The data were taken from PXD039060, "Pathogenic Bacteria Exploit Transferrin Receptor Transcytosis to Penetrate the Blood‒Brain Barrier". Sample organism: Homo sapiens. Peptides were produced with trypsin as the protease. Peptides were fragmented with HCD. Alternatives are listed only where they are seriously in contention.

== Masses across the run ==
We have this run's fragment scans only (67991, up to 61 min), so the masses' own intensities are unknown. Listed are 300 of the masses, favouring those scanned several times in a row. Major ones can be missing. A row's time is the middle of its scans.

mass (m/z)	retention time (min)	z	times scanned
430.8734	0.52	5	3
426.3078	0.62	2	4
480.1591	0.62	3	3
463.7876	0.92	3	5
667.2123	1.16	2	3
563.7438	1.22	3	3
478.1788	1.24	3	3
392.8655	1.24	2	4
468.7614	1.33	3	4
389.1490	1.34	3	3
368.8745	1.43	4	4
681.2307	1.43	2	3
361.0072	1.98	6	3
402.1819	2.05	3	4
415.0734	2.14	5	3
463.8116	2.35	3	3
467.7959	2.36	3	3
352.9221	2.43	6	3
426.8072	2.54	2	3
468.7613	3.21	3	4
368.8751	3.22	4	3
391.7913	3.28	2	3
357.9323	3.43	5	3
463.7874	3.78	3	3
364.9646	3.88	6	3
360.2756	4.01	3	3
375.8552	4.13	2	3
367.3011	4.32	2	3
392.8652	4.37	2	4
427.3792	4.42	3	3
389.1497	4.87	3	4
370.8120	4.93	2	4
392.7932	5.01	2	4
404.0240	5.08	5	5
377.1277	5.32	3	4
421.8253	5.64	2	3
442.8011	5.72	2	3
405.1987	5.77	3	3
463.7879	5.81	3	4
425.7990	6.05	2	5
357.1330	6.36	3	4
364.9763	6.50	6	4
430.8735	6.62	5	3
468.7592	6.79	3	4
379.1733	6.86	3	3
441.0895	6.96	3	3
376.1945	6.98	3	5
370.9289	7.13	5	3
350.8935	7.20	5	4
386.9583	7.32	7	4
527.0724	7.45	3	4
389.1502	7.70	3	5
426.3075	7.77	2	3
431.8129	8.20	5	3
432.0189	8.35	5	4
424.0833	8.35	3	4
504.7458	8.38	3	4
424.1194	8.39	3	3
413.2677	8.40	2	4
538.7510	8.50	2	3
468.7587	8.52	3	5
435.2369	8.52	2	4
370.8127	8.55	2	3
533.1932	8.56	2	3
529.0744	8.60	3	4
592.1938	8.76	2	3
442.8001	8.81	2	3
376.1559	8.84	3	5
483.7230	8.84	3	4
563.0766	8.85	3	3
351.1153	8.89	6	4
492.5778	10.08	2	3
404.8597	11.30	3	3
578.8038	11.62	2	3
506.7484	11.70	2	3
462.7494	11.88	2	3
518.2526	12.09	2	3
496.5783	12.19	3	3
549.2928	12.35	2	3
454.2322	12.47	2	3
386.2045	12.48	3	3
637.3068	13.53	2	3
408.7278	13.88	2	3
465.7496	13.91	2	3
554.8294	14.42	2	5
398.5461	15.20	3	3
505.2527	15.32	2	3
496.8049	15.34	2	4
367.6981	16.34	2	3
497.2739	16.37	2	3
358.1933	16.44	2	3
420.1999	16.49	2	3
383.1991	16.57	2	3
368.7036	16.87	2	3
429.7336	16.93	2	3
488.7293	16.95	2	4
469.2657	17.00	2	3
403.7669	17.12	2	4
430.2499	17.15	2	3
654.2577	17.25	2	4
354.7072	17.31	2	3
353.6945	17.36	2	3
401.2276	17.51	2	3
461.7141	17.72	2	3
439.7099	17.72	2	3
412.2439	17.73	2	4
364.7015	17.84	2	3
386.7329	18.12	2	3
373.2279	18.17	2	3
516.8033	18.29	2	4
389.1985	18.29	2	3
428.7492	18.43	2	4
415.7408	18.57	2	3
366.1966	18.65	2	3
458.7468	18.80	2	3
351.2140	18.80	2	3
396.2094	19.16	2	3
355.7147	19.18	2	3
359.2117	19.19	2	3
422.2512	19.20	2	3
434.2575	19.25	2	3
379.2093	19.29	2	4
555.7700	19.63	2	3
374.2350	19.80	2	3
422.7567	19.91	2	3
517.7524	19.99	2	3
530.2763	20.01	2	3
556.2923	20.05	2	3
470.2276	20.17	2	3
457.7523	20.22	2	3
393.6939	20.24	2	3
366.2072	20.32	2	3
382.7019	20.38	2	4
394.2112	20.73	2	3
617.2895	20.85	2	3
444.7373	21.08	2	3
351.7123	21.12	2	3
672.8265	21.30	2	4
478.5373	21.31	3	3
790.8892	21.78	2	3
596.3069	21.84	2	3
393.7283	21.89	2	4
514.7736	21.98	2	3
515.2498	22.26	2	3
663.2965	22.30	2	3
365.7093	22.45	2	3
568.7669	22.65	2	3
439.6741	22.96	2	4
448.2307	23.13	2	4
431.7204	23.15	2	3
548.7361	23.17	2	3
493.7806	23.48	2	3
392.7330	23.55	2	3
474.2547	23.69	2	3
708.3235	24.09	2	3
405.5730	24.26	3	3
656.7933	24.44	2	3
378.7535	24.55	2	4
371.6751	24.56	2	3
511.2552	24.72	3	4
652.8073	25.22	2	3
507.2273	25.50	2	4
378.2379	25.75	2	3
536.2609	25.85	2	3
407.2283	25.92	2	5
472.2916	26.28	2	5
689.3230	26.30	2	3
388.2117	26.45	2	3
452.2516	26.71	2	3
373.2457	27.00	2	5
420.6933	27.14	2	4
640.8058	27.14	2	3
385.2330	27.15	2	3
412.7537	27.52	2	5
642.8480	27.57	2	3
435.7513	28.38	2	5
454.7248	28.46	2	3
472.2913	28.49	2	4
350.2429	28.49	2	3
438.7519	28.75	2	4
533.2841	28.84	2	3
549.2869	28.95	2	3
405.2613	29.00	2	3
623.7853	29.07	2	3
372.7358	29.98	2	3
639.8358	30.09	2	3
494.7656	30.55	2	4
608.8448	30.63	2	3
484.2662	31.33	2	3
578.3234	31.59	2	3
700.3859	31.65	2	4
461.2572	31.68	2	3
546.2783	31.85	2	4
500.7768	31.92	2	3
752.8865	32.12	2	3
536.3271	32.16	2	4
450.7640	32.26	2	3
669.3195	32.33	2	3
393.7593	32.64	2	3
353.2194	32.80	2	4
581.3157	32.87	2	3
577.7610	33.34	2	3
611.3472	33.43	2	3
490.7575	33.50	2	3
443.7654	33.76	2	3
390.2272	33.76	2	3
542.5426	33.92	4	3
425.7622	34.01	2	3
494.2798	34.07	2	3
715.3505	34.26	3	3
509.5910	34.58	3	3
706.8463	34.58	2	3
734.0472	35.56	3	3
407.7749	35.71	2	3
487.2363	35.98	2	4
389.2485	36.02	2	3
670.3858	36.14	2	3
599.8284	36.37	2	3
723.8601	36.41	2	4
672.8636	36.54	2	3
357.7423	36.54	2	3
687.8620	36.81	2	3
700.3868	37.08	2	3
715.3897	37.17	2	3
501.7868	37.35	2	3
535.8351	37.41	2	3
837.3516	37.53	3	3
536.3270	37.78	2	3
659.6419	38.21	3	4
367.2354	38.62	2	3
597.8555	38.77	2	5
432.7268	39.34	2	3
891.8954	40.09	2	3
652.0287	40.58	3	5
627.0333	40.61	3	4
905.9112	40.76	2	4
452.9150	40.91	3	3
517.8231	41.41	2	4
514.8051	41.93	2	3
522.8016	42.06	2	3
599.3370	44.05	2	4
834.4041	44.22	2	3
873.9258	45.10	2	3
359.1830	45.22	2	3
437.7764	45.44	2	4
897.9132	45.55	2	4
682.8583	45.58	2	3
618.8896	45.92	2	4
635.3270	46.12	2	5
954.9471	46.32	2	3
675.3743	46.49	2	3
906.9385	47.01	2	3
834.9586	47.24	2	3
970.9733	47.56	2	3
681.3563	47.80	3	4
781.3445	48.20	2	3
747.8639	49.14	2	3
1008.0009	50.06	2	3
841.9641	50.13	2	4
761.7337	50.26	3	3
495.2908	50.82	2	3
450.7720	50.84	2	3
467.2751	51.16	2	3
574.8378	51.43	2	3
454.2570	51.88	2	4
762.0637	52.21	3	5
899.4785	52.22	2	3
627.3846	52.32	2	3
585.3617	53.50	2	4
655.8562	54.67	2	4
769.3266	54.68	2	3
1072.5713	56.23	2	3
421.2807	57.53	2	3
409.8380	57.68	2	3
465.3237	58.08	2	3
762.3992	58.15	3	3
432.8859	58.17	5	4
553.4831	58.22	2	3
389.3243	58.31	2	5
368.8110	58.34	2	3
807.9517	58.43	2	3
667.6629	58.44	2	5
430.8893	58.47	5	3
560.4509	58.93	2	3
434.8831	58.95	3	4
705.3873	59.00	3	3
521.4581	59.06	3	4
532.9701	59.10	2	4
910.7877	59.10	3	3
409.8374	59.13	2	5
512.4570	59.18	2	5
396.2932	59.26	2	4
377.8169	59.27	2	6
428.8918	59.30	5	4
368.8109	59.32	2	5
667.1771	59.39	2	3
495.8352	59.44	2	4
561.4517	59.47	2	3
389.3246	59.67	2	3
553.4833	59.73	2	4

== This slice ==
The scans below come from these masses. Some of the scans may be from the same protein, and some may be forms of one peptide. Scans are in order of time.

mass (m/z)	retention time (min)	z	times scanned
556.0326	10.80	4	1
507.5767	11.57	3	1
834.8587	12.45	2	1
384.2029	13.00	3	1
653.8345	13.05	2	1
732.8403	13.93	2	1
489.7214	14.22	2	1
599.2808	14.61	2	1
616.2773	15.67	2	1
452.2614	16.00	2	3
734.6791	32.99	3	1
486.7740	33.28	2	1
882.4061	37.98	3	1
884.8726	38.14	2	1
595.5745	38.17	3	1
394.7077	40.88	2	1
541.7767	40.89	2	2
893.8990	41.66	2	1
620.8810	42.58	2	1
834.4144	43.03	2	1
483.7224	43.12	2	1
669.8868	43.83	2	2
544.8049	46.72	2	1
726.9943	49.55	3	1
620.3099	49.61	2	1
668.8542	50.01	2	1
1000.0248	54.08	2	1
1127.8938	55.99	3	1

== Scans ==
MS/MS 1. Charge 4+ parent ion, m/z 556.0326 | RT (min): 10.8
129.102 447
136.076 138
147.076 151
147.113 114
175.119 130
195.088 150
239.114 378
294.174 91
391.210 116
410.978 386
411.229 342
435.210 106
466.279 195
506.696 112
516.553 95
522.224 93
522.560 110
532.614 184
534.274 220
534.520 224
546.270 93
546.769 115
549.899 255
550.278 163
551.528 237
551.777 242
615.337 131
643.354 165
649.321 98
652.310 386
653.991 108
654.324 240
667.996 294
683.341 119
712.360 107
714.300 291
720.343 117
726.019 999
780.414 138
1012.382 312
Sequence: QHRPLPSTPDSSHHAQATPR selected as M+1
Estimated confidence: 0.90
Interpreted peaks:
175.12  y1
435.21  b12+++
546.27  y10++
546.77  y10++ M+1
550.28  b15+++
551.53  precursor-NH3++++
551.78  precursor-NH3++++ M+1
615.34  b5-NH3
643.35  y6
652.31  b12++
780.41  y7

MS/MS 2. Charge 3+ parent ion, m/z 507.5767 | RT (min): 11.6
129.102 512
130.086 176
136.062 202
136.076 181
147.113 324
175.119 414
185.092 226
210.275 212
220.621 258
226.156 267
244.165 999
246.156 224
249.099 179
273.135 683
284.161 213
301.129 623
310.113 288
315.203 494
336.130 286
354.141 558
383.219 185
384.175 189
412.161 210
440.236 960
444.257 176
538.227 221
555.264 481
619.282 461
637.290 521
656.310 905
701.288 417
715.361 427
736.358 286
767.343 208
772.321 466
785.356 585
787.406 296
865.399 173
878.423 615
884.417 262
Sequence: DTHPSVVETDGHAR
Estimated confidence: 0.99
Interpreted peaks:
175.12  y1
185.09  PS internal
220.62  y4++
246.16  y2
284.16  PSV internal
310.11  DGH internal
336.13  b3-H2O
354.14  b3
383.22  y3
384.18  y7-H2O++
440.24  y4
538.23  b5
555.26  y5
619.28  b6-H2O
637.29  b6
656.31  y6
736.36  b7
767.34  y7-H2O
785.36  y7
865.40  b8
884.42  y8

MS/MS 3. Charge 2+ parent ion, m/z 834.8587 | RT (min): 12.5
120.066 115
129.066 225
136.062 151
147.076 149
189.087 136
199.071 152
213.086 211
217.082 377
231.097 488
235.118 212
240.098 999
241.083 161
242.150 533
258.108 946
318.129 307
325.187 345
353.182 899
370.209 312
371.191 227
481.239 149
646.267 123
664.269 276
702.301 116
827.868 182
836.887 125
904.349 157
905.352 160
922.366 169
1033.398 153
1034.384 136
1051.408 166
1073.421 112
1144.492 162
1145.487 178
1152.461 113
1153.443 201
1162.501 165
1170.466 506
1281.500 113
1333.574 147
Sequence: EQLQPHENGEGNSET
Estimated confidence: 0.99
Interpreted peaks:
120.07  y1
189.09  SE-CO internal
199.07  SE-H2O internal
217.08  SE internal
231.10  y2-H2O
235.12  PH internal
240.10  b2-H2O
241.08  b2-NH3
242.15  QL internal
258.11  b2
318.13  y3-H2O
353.18  b3-H2O
370.21  QLQ internal
371.19  b3
481.24  b4-H2O
664.27  PHENGE internal
702.30  b13-NH3++
1073.42  y10
1144.49  b10-H2O
1145.49  b10-NH3
1152.46  y11-H2O
1153.44  y11-NH3
1162.50  b10
1170.47  y11
1281.50  y12-NH3
1333.57  b12

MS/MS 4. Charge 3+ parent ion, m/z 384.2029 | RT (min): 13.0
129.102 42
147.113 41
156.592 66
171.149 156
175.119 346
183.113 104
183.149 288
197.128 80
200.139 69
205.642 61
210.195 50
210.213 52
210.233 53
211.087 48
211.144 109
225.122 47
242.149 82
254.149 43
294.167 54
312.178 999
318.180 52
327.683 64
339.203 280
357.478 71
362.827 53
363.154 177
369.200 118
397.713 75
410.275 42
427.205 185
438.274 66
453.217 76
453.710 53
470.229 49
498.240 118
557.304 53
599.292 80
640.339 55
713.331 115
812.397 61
Sequence: PLQVNTADHR
Estimated confidence: 0.99
Interpreted peaks:
156.59  y2++
175.12  y1
183.15  a2
211.14  b2
242.15  LQ internal
294.17  y2-H2O
312.18  y2
339.20  b3
410.28  a4
427.21  y3
438.27  b4
498.24  y4
599.29  y5
713.33  y6
812.40  y7

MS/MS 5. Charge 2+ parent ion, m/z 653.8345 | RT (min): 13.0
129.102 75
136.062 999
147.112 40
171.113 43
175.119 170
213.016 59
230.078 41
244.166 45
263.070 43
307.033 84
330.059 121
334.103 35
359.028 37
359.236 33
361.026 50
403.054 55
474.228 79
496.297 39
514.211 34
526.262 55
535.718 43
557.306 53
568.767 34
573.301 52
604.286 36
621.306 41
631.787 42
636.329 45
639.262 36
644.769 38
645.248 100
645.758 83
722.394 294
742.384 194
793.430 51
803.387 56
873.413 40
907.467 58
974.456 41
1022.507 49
Sequence: VANDNAPEHALR
Estimated confidence: 0.90
Interpreted peaks:
171.11  b2
175.12  y1
359.24  y3
496.30  y4
568.77  y10++
604.29  y11++
722.39  y6
793.43  y7
907.47  y8
1022.51  y9

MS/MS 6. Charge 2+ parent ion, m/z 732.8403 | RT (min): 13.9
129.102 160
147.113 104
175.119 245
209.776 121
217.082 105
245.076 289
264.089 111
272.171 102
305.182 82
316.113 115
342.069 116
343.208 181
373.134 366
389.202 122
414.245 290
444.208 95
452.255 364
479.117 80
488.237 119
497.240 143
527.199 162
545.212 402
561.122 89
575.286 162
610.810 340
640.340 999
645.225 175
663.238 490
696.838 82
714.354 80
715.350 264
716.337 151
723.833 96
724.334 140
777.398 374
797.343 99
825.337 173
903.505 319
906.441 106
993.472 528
Sequence: DEAGVSEHPEAPAR
Estimated confidence: 0.99
Interpreted peaks:
175.12  y1
217.08  a2
245.08  b2
316.11  b3
343.21  y3
373.13  b4
389.20  y7++
414.25  y4
488.24  y9-H2O++
497.24  y9++
575.29  y11++
640.34  y6
723.83  precursor-H2O++
724.33  precursor-H2O++ M+1
777.40  y7
797.34  a8
825.34  b8
906.44  y8
993.47  y9

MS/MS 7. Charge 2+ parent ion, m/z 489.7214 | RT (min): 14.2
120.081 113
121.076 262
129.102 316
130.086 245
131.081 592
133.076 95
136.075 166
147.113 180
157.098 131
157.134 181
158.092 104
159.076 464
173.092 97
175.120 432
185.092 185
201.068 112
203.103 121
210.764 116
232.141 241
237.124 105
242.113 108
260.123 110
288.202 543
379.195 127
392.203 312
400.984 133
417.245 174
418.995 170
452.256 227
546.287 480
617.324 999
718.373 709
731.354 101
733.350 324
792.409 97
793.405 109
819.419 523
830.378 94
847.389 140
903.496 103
Sequence: MNGESLDGR
Estimated confidence: 0.75
Interpreted peaks:
158.09  y1-NH3
175.12  y1
232.14  y2
733.35  y7
830.38  y8-NH3
847.39  y8

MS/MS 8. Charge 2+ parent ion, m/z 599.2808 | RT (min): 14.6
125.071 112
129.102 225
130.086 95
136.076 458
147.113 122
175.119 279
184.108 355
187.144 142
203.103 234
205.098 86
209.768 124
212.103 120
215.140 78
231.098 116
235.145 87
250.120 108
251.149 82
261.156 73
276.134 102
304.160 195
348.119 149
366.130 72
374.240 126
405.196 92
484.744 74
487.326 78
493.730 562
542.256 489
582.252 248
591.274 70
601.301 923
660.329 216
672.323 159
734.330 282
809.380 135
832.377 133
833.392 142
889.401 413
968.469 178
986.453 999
Sequence: NPPGGDNLEER
Estimated confidence: 0.99
Interpreted peaks:
175.12  y1
184.11  a2
212.10  b2
304.16  y2
493.73  y9++
542.26  y10++
660.33  y5
832.38  y7
889.40  y8
986.45  y9

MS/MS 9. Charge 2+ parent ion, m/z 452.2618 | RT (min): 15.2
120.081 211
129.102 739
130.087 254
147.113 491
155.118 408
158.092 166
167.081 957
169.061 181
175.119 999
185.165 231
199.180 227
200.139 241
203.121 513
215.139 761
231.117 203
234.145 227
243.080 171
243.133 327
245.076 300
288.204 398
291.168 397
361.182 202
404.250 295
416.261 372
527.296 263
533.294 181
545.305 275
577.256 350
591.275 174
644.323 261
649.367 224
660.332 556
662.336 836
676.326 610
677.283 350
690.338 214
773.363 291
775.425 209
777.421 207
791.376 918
Sequence: KLEEEKK
Estimated confidence: 0.90
Interpreted peaks:
129.10  y1-H2O
130.09  y1-NH3
147.11  y1
404.25  y3
533.29  y4
644.32  y5-H2O
662.34  y5
775.43  y6

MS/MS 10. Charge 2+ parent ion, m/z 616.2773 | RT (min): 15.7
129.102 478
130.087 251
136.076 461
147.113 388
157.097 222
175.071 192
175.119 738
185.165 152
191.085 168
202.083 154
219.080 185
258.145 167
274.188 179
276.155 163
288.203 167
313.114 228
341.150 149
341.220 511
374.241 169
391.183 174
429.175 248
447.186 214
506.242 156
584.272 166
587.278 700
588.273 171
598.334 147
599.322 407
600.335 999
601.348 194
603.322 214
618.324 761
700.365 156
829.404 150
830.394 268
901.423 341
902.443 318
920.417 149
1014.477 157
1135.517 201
Sequence: DSQADDPENIK
Estimated confidence: 0.99
Interpreted peaks:
129.10  y1-H2O
130.09  y1-NH3
147.11  y1
175.07  a2
313.11  b3-H2O
374.24  y3
506.24  y9-H2O++
600.34  y5
830.39  y7
901.42  y8

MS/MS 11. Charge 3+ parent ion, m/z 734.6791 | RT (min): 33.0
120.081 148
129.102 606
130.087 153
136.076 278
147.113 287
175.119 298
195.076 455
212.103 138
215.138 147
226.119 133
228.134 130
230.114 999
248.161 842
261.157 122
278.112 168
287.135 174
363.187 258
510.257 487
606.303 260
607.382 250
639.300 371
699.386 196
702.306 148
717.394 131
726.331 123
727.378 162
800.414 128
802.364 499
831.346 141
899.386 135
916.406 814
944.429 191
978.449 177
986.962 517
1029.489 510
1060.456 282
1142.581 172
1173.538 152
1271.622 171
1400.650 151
Sequence: TQGSGENKEEIINYEFDTK
Estimated confidence: 0.99
Interpreted peaks:
120.08  Imm-F
129.10  y1-H2O
130.09  y1-NH3
136.08  Imm-Y
147.11  y1
212.10  b2-H2O
228.13  IN internal
230.11  b2
248.16  y2
278.11  NY internal
287.14  b3
363.19  y3
510.26  y4
639.30  y5
802.36  b8
899.39  y7-NH3
916.41  y7
978.45  y17-NH3++
986.96  y17++
1029.49  y8
1060.46  b10
1142.58  y9
1173.54  b11
1271.62  y10

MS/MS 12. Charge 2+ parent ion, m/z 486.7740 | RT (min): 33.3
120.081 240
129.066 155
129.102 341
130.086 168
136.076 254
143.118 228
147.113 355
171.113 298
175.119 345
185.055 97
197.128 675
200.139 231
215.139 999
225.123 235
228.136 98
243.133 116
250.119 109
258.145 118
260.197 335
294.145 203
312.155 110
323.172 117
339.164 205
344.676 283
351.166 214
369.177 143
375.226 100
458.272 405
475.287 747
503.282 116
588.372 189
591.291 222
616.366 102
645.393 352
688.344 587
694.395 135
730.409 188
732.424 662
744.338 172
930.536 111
Sequence: EINLQDIK
Estimated confidence: 0.99
Interpreted peaks:
129.10  y1-H2O
130.09  y1-NH3
147.11  y1
215.14  a2
225.12  b2-H2O
243.13  b2
260.20  y2
339.16  b3-H2O
375.23  y3
503.28  y4
616.37  y5
730.41  y6

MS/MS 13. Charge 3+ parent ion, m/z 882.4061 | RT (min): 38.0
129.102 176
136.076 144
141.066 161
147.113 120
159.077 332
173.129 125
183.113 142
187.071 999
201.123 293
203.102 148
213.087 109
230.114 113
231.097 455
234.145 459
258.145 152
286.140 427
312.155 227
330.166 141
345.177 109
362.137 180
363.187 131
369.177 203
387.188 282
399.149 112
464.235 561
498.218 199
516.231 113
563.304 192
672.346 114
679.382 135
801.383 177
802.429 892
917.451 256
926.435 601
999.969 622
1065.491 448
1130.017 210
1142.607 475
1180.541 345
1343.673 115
Sequence: GEVTEMFSYEESNPKDPAAVTESK
Estimated confidence: 0.99
Interpreted peaks:
129.10  y1-H2O
136.08  Imm-Y
147.11  y1
159.08  a2
173.13  VT-CO internal
183.11  VT-H2O internal
187.07  b2
201.12  VT internal
203.10  TE-CO internal
213.09  DP internal
231.10  TE internal
234.15  y2
258.15  a3
286.14  b3
312.16  EVT-H2O internal
330.17  EVT internal
345.18  y3-H2O
362.14  TEM internal
363.19  y3
369.18  b4-H2O
387.19  b4
464.24  y4
498.22  b5-H2O
516.23  b5
563.30  y5
672.35  y13++
801.38  y15++
802.43  y8
917.45  y9
926.44  y17++
999.97  y18++
1065.49  y19++
1130.02  y20++
1142.61  y11
1180.54  y21++
1343.67  y13

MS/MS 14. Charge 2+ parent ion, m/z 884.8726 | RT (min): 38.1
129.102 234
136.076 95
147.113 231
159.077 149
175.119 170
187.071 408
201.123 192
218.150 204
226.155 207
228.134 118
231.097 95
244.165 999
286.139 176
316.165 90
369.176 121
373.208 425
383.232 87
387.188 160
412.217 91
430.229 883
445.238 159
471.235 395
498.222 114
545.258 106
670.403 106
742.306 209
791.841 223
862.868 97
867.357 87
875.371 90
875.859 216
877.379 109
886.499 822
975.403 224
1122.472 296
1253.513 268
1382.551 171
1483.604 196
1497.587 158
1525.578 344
Relative to scan 13, this peptide measures about 876.47 Da lighter. Recurring here: that scan's b2, b3, b4 and y1. Moved by the same mass, divided by the ion's charge: that scan's y21++ to 742.31 (y12++ here).
Sequence: GEVTEMFSYEESNPK and a sodium ion in place of a proton (+21.982 Da), position not fixed by the fragments
Estimated confidence: 0.90
Interpreted peaks:
129.10  y1-H2O
136.08  Imm-Y
147.11  y1
159.08  a2
187.07  b2
201.12  VT internal
226.16  y2-H2O
231.10  TE internal
244.17  y2
286.14  b3
369.18  b4-H2O
387.19  b4
445.24  y4
498.22  b5-H2O
742.31  y12++
791.84  y13++
875.86  precursor-H2O++
975.40  y8
1122.47  y9
1253.51  y10
1382.55  y11
1483.60  y12
1497.59  a13
1525.58  b13

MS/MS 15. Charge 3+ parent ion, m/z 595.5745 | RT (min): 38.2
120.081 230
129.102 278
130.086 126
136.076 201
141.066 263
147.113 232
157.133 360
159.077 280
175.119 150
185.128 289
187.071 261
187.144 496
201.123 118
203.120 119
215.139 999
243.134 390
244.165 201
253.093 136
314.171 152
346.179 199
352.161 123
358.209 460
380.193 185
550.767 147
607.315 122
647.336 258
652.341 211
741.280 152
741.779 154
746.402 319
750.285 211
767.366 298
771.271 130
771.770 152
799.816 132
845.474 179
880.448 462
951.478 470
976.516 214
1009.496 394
Sequence: GEVTEMFSYEESNPK with a calcium ion in place of two protons (+37.947 Da); the site is not settled
Estimated confidence: 0.40
Interpreted peaks:
120.08  Imm-F
129.10  y1-H2O
130.09  y1-NH3
136.08  Imm-Y
147.11  y1
159.08  a2
187.07  b2
244.17  y2
358.21  y3
741.78  y12-NH3++
750.29  y12++
799.82  y13++

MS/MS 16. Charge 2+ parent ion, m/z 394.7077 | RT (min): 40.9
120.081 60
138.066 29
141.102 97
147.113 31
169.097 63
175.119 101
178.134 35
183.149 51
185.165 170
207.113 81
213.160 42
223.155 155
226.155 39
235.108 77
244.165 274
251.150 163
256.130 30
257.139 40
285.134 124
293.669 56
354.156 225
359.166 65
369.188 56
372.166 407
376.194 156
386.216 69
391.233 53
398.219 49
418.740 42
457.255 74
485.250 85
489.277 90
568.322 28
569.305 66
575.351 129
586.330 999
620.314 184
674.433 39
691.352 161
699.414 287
Sequence: PASFPNR
Estimated confidence: 0.95
Interpreted peaks:
120.08  Imm-F
141.10  a2
169.10  b2
175.12  y1
256.13  b3
369.19  y3-NH3
386.22  y3
620.31  y5
691.35  y6

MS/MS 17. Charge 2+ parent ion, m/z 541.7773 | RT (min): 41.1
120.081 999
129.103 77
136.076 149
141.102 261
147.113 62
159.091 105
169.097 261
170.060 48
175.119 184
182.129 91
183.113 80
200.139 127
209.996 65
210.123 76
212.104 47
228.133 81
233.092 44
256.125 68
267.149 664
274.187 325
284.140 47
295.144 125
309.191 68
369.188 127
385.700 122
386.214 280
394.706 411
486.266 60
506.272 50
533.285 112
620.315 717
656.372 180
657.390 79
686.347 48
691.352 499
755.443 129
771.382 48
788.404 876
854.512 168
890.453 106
Against scan 16, the neutral mass is about 294.14 Da heavier. The peaks in common include scan 16's y1, y3, y5 and y6.
Sequence: FFPASFPNR
Estimated confidence: 0.99
Interpreted peaks:
120.08  Imm-F
141.10  PA-CO internal
169.10  PA internal
175.12  y1
212.10  PN internal
295.14  b2
369.19  y3-NH3
385.70  y7-H2O++
386.21  y3
394.71  y7++
533.29  y4
620.32  y5
691.35  y6
771.38  y7-NH3
788.40  y7

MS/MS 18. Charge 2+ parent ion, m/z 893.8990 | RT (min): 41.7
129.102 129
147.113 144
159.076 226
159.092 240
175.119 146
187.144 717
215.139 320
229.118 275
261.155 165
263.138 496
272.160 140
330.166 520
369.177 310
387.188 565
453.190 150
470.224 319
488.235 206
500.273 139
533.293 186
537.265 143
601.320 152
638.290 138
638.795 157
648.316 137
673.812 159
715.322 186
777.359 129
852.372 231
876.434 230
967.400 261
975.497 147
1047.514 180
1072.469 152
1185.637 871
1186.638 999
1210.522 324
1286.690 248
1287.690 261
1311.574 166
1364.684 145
Sequence: LGDHGYDNSLPSMHPF
Estimated confidence: 0.60
Interpreted peaks:
263.14  y2
715.32  y6
1072.47  b10

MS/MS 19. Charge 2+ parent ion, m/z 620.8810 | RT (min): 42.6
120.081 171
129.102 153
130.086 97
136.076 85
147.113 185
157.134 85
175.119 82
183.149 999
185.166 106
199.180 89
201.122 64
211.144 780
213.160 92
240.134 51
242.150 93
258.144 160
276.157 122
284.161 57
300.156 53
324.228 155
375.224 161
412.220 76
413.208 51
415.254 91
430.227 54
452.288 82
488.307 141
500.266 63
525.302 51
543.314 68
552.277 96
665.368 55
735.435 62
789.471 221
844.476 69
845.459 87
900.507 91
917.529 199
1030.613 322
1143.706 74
Sequence: PLLQSTIIVEK
Estimated confidence: 0.99
Interpreted peaks:
129.10  y1-H2O
130.09  y1-NH3
147.11  y1
183.15  a2
185.17  IV-CO internal
211.14  b2
213.16  IV internal
242.15  LQ internal
258.14  y2-H2O
276.16  y2
324.23  b3
375.22  y3
415.25  STII internal
430.23  LQST internal
452.29  b4
488.31  y4
735.44  b7-H2O
789.47  y7
900.51  y8-NH3
917.53  y8
1030.61  y9
1143.71  y10

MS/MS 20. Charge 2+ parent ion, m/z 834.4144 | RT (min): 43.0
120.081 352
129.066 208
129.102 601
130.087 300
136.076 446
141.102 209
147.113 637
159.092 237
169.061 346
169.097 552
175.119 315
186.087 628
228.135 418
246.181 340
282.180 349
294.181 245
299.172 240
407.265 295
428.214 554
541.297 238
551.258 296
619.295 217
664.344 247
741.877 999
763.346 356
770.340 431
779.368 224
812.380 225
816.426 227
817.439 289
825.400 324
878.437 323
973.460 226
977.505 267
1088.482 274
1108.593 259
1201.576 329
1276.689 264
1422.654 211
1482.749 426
Sequence: GQPAIIDGELYNEVK, carrying a sodium ion in place of a proton (+21.982 Da) at an undetermined site
Estimated confidence: 0.40
Interpreted peaks:
129.10  y1-H2O
130.09  y1-NH3
136.08  Imm-Y
147.11  y1
169.06  b2-NH3
186.09  b2
246.18  y2
282.18  PAI internal
741.88  y13++
1088.48  y9
1201.58  y10
1422.65  b13
1482.75  y13

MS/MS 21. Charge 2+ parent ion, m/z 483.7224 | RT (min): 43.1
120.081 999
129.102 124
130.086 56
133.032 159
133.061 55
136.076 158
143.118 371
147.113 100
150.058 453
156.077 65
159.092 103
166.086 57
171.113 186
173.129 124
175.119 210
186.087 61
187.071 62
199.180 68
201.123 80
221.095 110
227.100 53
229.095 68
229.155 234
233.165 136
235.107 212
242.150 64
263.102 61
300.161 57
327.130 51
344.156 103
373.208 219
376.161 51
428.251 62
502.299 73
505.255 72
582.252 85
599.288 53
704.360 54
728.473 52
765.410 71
Sequence: GLEANNFAM
Estimated confidence: 0.99
Interpreted peaks:
120.08  Imm-F
143.12  a2
150.06  y1
171.11  b2
186.09  AN internal
221.10  y2
229.10  NN internal
376.16  NNF internal
582.25  b6-NH3

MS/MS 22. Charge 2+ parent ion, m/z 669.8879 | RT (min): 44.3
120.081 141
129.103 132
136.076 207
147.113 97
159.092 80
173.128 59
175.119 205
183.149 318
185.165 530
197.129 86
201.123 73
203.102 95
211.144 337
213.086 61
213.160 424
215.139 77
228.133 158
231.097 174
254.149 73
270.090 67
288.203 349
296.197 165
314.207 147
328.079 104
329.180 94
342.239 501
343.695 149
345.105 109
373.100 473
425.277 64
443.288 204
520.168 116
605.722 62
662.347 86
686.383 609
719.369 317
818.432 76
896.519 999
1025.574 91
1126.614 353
Sequence: VITEPIPVSDLR
Estimated confidence: 0.99
Interpreted peaks:
175.12  y1
183.15  PI-CO internal
185.17  a2
197.13  PV internal
203.10  TE-CO internal
211.14  PI internal
213.09  TE-H2O internal
213.16  b2
215.14  IT internal
231.10  TE internal
288.20  y2
296.20  b3-H2O
314.21  b3
343.70  y6++
686.38  y6
896.52  y8
1126.61  y10

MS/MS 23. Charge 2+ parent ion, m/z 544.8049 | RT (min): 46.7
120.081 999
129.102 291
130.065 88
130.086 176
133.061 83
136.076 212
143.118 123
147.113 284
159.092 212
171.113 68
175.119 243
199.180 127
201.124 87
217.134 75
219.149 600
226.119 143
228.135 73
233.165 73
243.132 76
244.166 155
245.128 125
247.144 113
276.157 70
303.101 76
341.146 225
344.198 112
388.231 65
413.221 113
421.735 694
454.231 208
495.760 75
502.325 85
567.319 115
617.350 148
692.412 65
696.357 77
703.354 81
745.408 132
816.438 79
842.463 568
Sequence: VFPQDLLEK
Estimated confidence: 0.99
Interpreted peaks:
120.08  Imm-F
129.10  y1-H2O
130.09  y1-NH3
147.11  y1
217.13  FP-CO internal
219.15  a2
226.12  PQ internal
243.13  LE internal
245.13  FP internal
247.14  b2
276.16  y2
341.15  PQD internal
344.20  b3
413.22  y7-NH3++
421.74  y7++
454.23  PQDL internal
502.33  y4
617.35  y5
696.36  PQDLLE internal
745.41  y6
842.46  y7

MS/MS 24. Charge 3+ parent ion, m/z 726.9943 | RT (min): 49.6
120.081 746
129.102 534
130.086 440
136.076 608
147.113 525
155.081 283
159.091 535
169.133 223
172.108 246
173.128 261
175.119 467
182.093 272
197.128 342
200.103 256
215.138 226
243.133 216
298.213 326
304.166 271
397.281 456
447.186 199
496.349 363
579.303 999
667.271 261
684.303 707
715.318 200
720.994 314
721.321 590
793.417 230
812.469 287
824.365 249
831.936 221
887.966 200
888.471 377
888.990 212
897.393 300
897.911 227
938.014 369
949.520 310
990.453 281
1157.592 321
Sequence: none found

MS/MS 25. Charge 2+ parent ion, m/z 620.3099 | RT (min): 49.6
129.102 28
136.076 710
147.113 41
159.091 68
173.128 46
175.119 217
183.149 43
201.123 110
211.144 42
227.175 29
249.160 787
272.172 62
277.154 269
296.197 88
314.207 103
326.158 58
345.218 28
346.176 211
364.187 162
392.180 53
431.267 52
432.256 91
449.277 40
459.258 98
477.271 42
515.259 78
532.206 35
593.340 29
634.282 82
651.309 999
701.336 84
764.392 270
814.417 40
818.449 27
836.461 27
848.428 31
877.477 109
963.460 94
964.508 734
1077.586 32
Sequence: LYDMADVWVK
Estimated confidence: 0.90
Interpreted peaks:
129.10  y1-H2O
136.08  Imm-Y
147.11  y1
159.09  Imm-W
249.16  a2
277.15  b2
364.19  a3
392.18  b3
432.26  y3
848.43  y7
963.46  y8

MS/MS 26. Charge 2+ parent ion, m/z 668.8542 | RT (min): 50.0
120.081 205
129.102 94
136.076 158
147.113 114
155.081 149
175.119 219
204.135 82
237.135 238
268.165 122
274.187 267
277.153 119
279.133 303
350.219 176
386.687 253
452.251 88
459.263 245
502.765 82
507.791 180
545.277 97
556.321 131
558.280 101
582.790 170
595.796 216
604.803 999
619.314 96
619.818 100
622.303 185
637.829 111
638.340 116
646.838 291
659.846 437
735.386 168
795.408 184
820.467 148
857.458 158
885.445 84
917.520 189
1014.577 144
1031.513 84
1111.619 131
Sequence: VHLVGIDIFTGK + a calcium ion in place of two protons (+37.947 Da) (site open)
Estimated confidence: 0.90
Interpreted peaks:
120.08  Imm-F
129.10  y1-H2O
147.11  y1
204.14  y2
237.14  b2
350.22  b3
386.69  b7++
452.25  y4
558.28  b10-H2O++
595.80  b11++
619.31  y11++
619.82  y11++ M+1
659.85  precursor-H2O++
857.46  a8
885.45  b8

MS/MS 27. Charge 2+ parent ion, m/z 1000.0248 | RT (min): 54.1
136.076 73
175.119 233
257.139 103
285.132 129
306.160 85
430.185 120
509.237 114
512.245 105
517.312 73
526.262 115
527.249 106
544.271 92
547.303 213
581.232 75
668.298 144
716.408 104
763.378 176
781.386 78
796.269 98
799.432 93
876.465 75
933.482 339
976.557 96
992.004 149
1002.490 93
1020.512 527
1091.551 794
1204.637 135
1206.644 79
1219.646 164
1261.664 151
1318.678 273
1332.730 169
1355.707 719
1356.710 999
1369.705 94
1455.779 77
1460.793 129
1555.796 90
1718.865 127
Sequence: STGLNAVPSQILEGQWAAR selected as M+1
Estimated confidence: 0.40
Interpreted peaks:
175.12  y1
526.26  b6-H2O
527.25  b6-NH3
544.27  b6
1355.71  y12
1356.71  y12 M+1

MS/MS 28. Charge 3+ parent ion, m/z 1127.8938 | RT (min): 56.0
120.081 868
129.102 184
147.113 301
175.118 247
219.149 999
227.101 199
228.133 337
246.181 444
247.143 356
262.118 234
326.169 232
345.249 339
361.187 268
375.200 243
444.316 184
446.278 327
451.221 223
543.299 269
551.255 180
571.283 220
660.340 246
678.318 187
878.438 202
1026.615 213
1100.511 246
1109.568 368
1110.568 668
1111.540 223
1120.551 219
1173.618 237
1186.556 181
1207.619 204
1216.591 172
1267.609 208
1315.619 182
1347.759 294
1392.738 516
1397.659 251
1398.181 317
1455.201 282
Sequence: FVGGLNFNTDEQALEDHFSSFGPISEVVVVK
Estimated confidence: 0.90
Interpreted peaks:
120.08  Imm-F
129.10  y1-H2O
147.11  y1
219.15  a2
228.13  LN internal
246.18  y2
247.14  b2
262.12  NF internal
345.25  y3
361.19  b4
375.20  LNF internal
444.32  y4
571.28  b6-NH3
1026.62  y10
1216.59  y22++
1315.62  y24-NH3++
1347.76  y13

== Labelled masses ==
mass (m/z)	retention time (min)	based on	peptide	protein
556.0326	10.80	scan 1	QHRPLPSTPDSSHHAQATPR selected as M+1	ARHGEF5
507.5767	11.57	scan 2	DTHPSVVETDGHAR	ARHGEF5
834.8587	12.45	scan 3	EQLQPHENGEGNSET	ITGAV
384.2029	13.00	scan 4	PLQVNTADHR	FAF2
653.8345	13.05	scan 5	VANDNAPEHALR	LAMTOR3
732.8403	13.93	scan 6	DEAGVSEHPEAPAR	ARHGEF5
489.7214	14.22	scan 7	MNGESLDGR (uncertain)	RBM3, if the peptide is right
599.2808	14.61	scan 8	NPPGGDNLEER	TMEM30A
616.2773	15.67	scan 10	DSQADDPENIK	EIF4G3
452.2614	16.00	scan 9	KLEEEKK	-
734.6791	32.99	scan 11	TQGSGENKEEIINYEFDTK	HM13
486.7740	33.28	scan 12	EINLQDIK	EXOC4
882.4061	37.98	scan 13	GEVTEMFSYEESNPKDPAAVTESK	HM13
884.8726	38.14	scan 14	GEVTEMFSYEESNPK with a sodium ion in place of a proton (+21.982 Da); the site is not settled	HM13
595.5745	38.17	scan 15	GEVTEMFSYEESNPK with a calcium ion in place of two protons (+37.947 Da); the site is not settled (only a guess)	HM13, if the peptide is right
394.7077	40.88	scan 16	PASFPNR	HM13
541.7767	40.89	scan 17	FFPASFPNR	HM13
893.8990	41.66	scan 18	LGDHGYDNSLPSMHPF (uncertain)	ENPP4, if the peptide is right
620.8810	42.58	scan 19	PLLQSTIIVEK	EXOC4
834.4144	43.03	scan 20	GQPAIIDGELYNEVK + a sodium ion in place of a proton (+21.982 Da) (site open) (only a guess)	NUDC, if the peptide is right
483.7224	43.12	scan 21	GLEANNFAM	HM13
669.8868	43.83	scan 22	VITEPIPVSDLR	PTPRJ
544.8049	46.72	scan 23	VFPQDLLEK	HM13
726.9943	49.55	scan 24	unknown	-
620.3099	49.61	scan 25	LYDMADVWVK	EXOC4
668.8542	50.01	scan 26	VHLVGIDIFTGK, carrying a calcium ion in place of two protons (+37.947 Da) at an undetermined site	EIF5A (or a close relative)
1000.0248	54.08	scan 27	STGLNAVPSQILEGQWAAR selected as M+1 (only a guess)	ITGAV, if the peptide is right
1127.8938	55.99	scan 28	FVGGLNFNTDEQALEDHFSSFGPISEVVVVK	RBM3

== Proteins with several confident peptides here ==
- Scans 1, 2 and 6: 3 peptides of Rho guanine nucleotide exchange factor 5 (ARHGEF5, Q12774). These scans cover residues 734-747, 787-806 and 952-965 of its 1597 residues.
- Scans 11, 13, 14, 16, 17, 21 and 23: 7 peptides of Signal peptide peptidase (HM13, Q8TCT9). These scans cover residues 128-136, 143-161, 243-260 and 338-361 of its 377 residues. Scan 15 may belong here too.
- Scans 12, 19 and 25: 3 peptides of Exocyst complex component 4 (EXOC4, Q96A65). These scans cover residues 257-264, 379-388 and 575-585 of its 974 residues.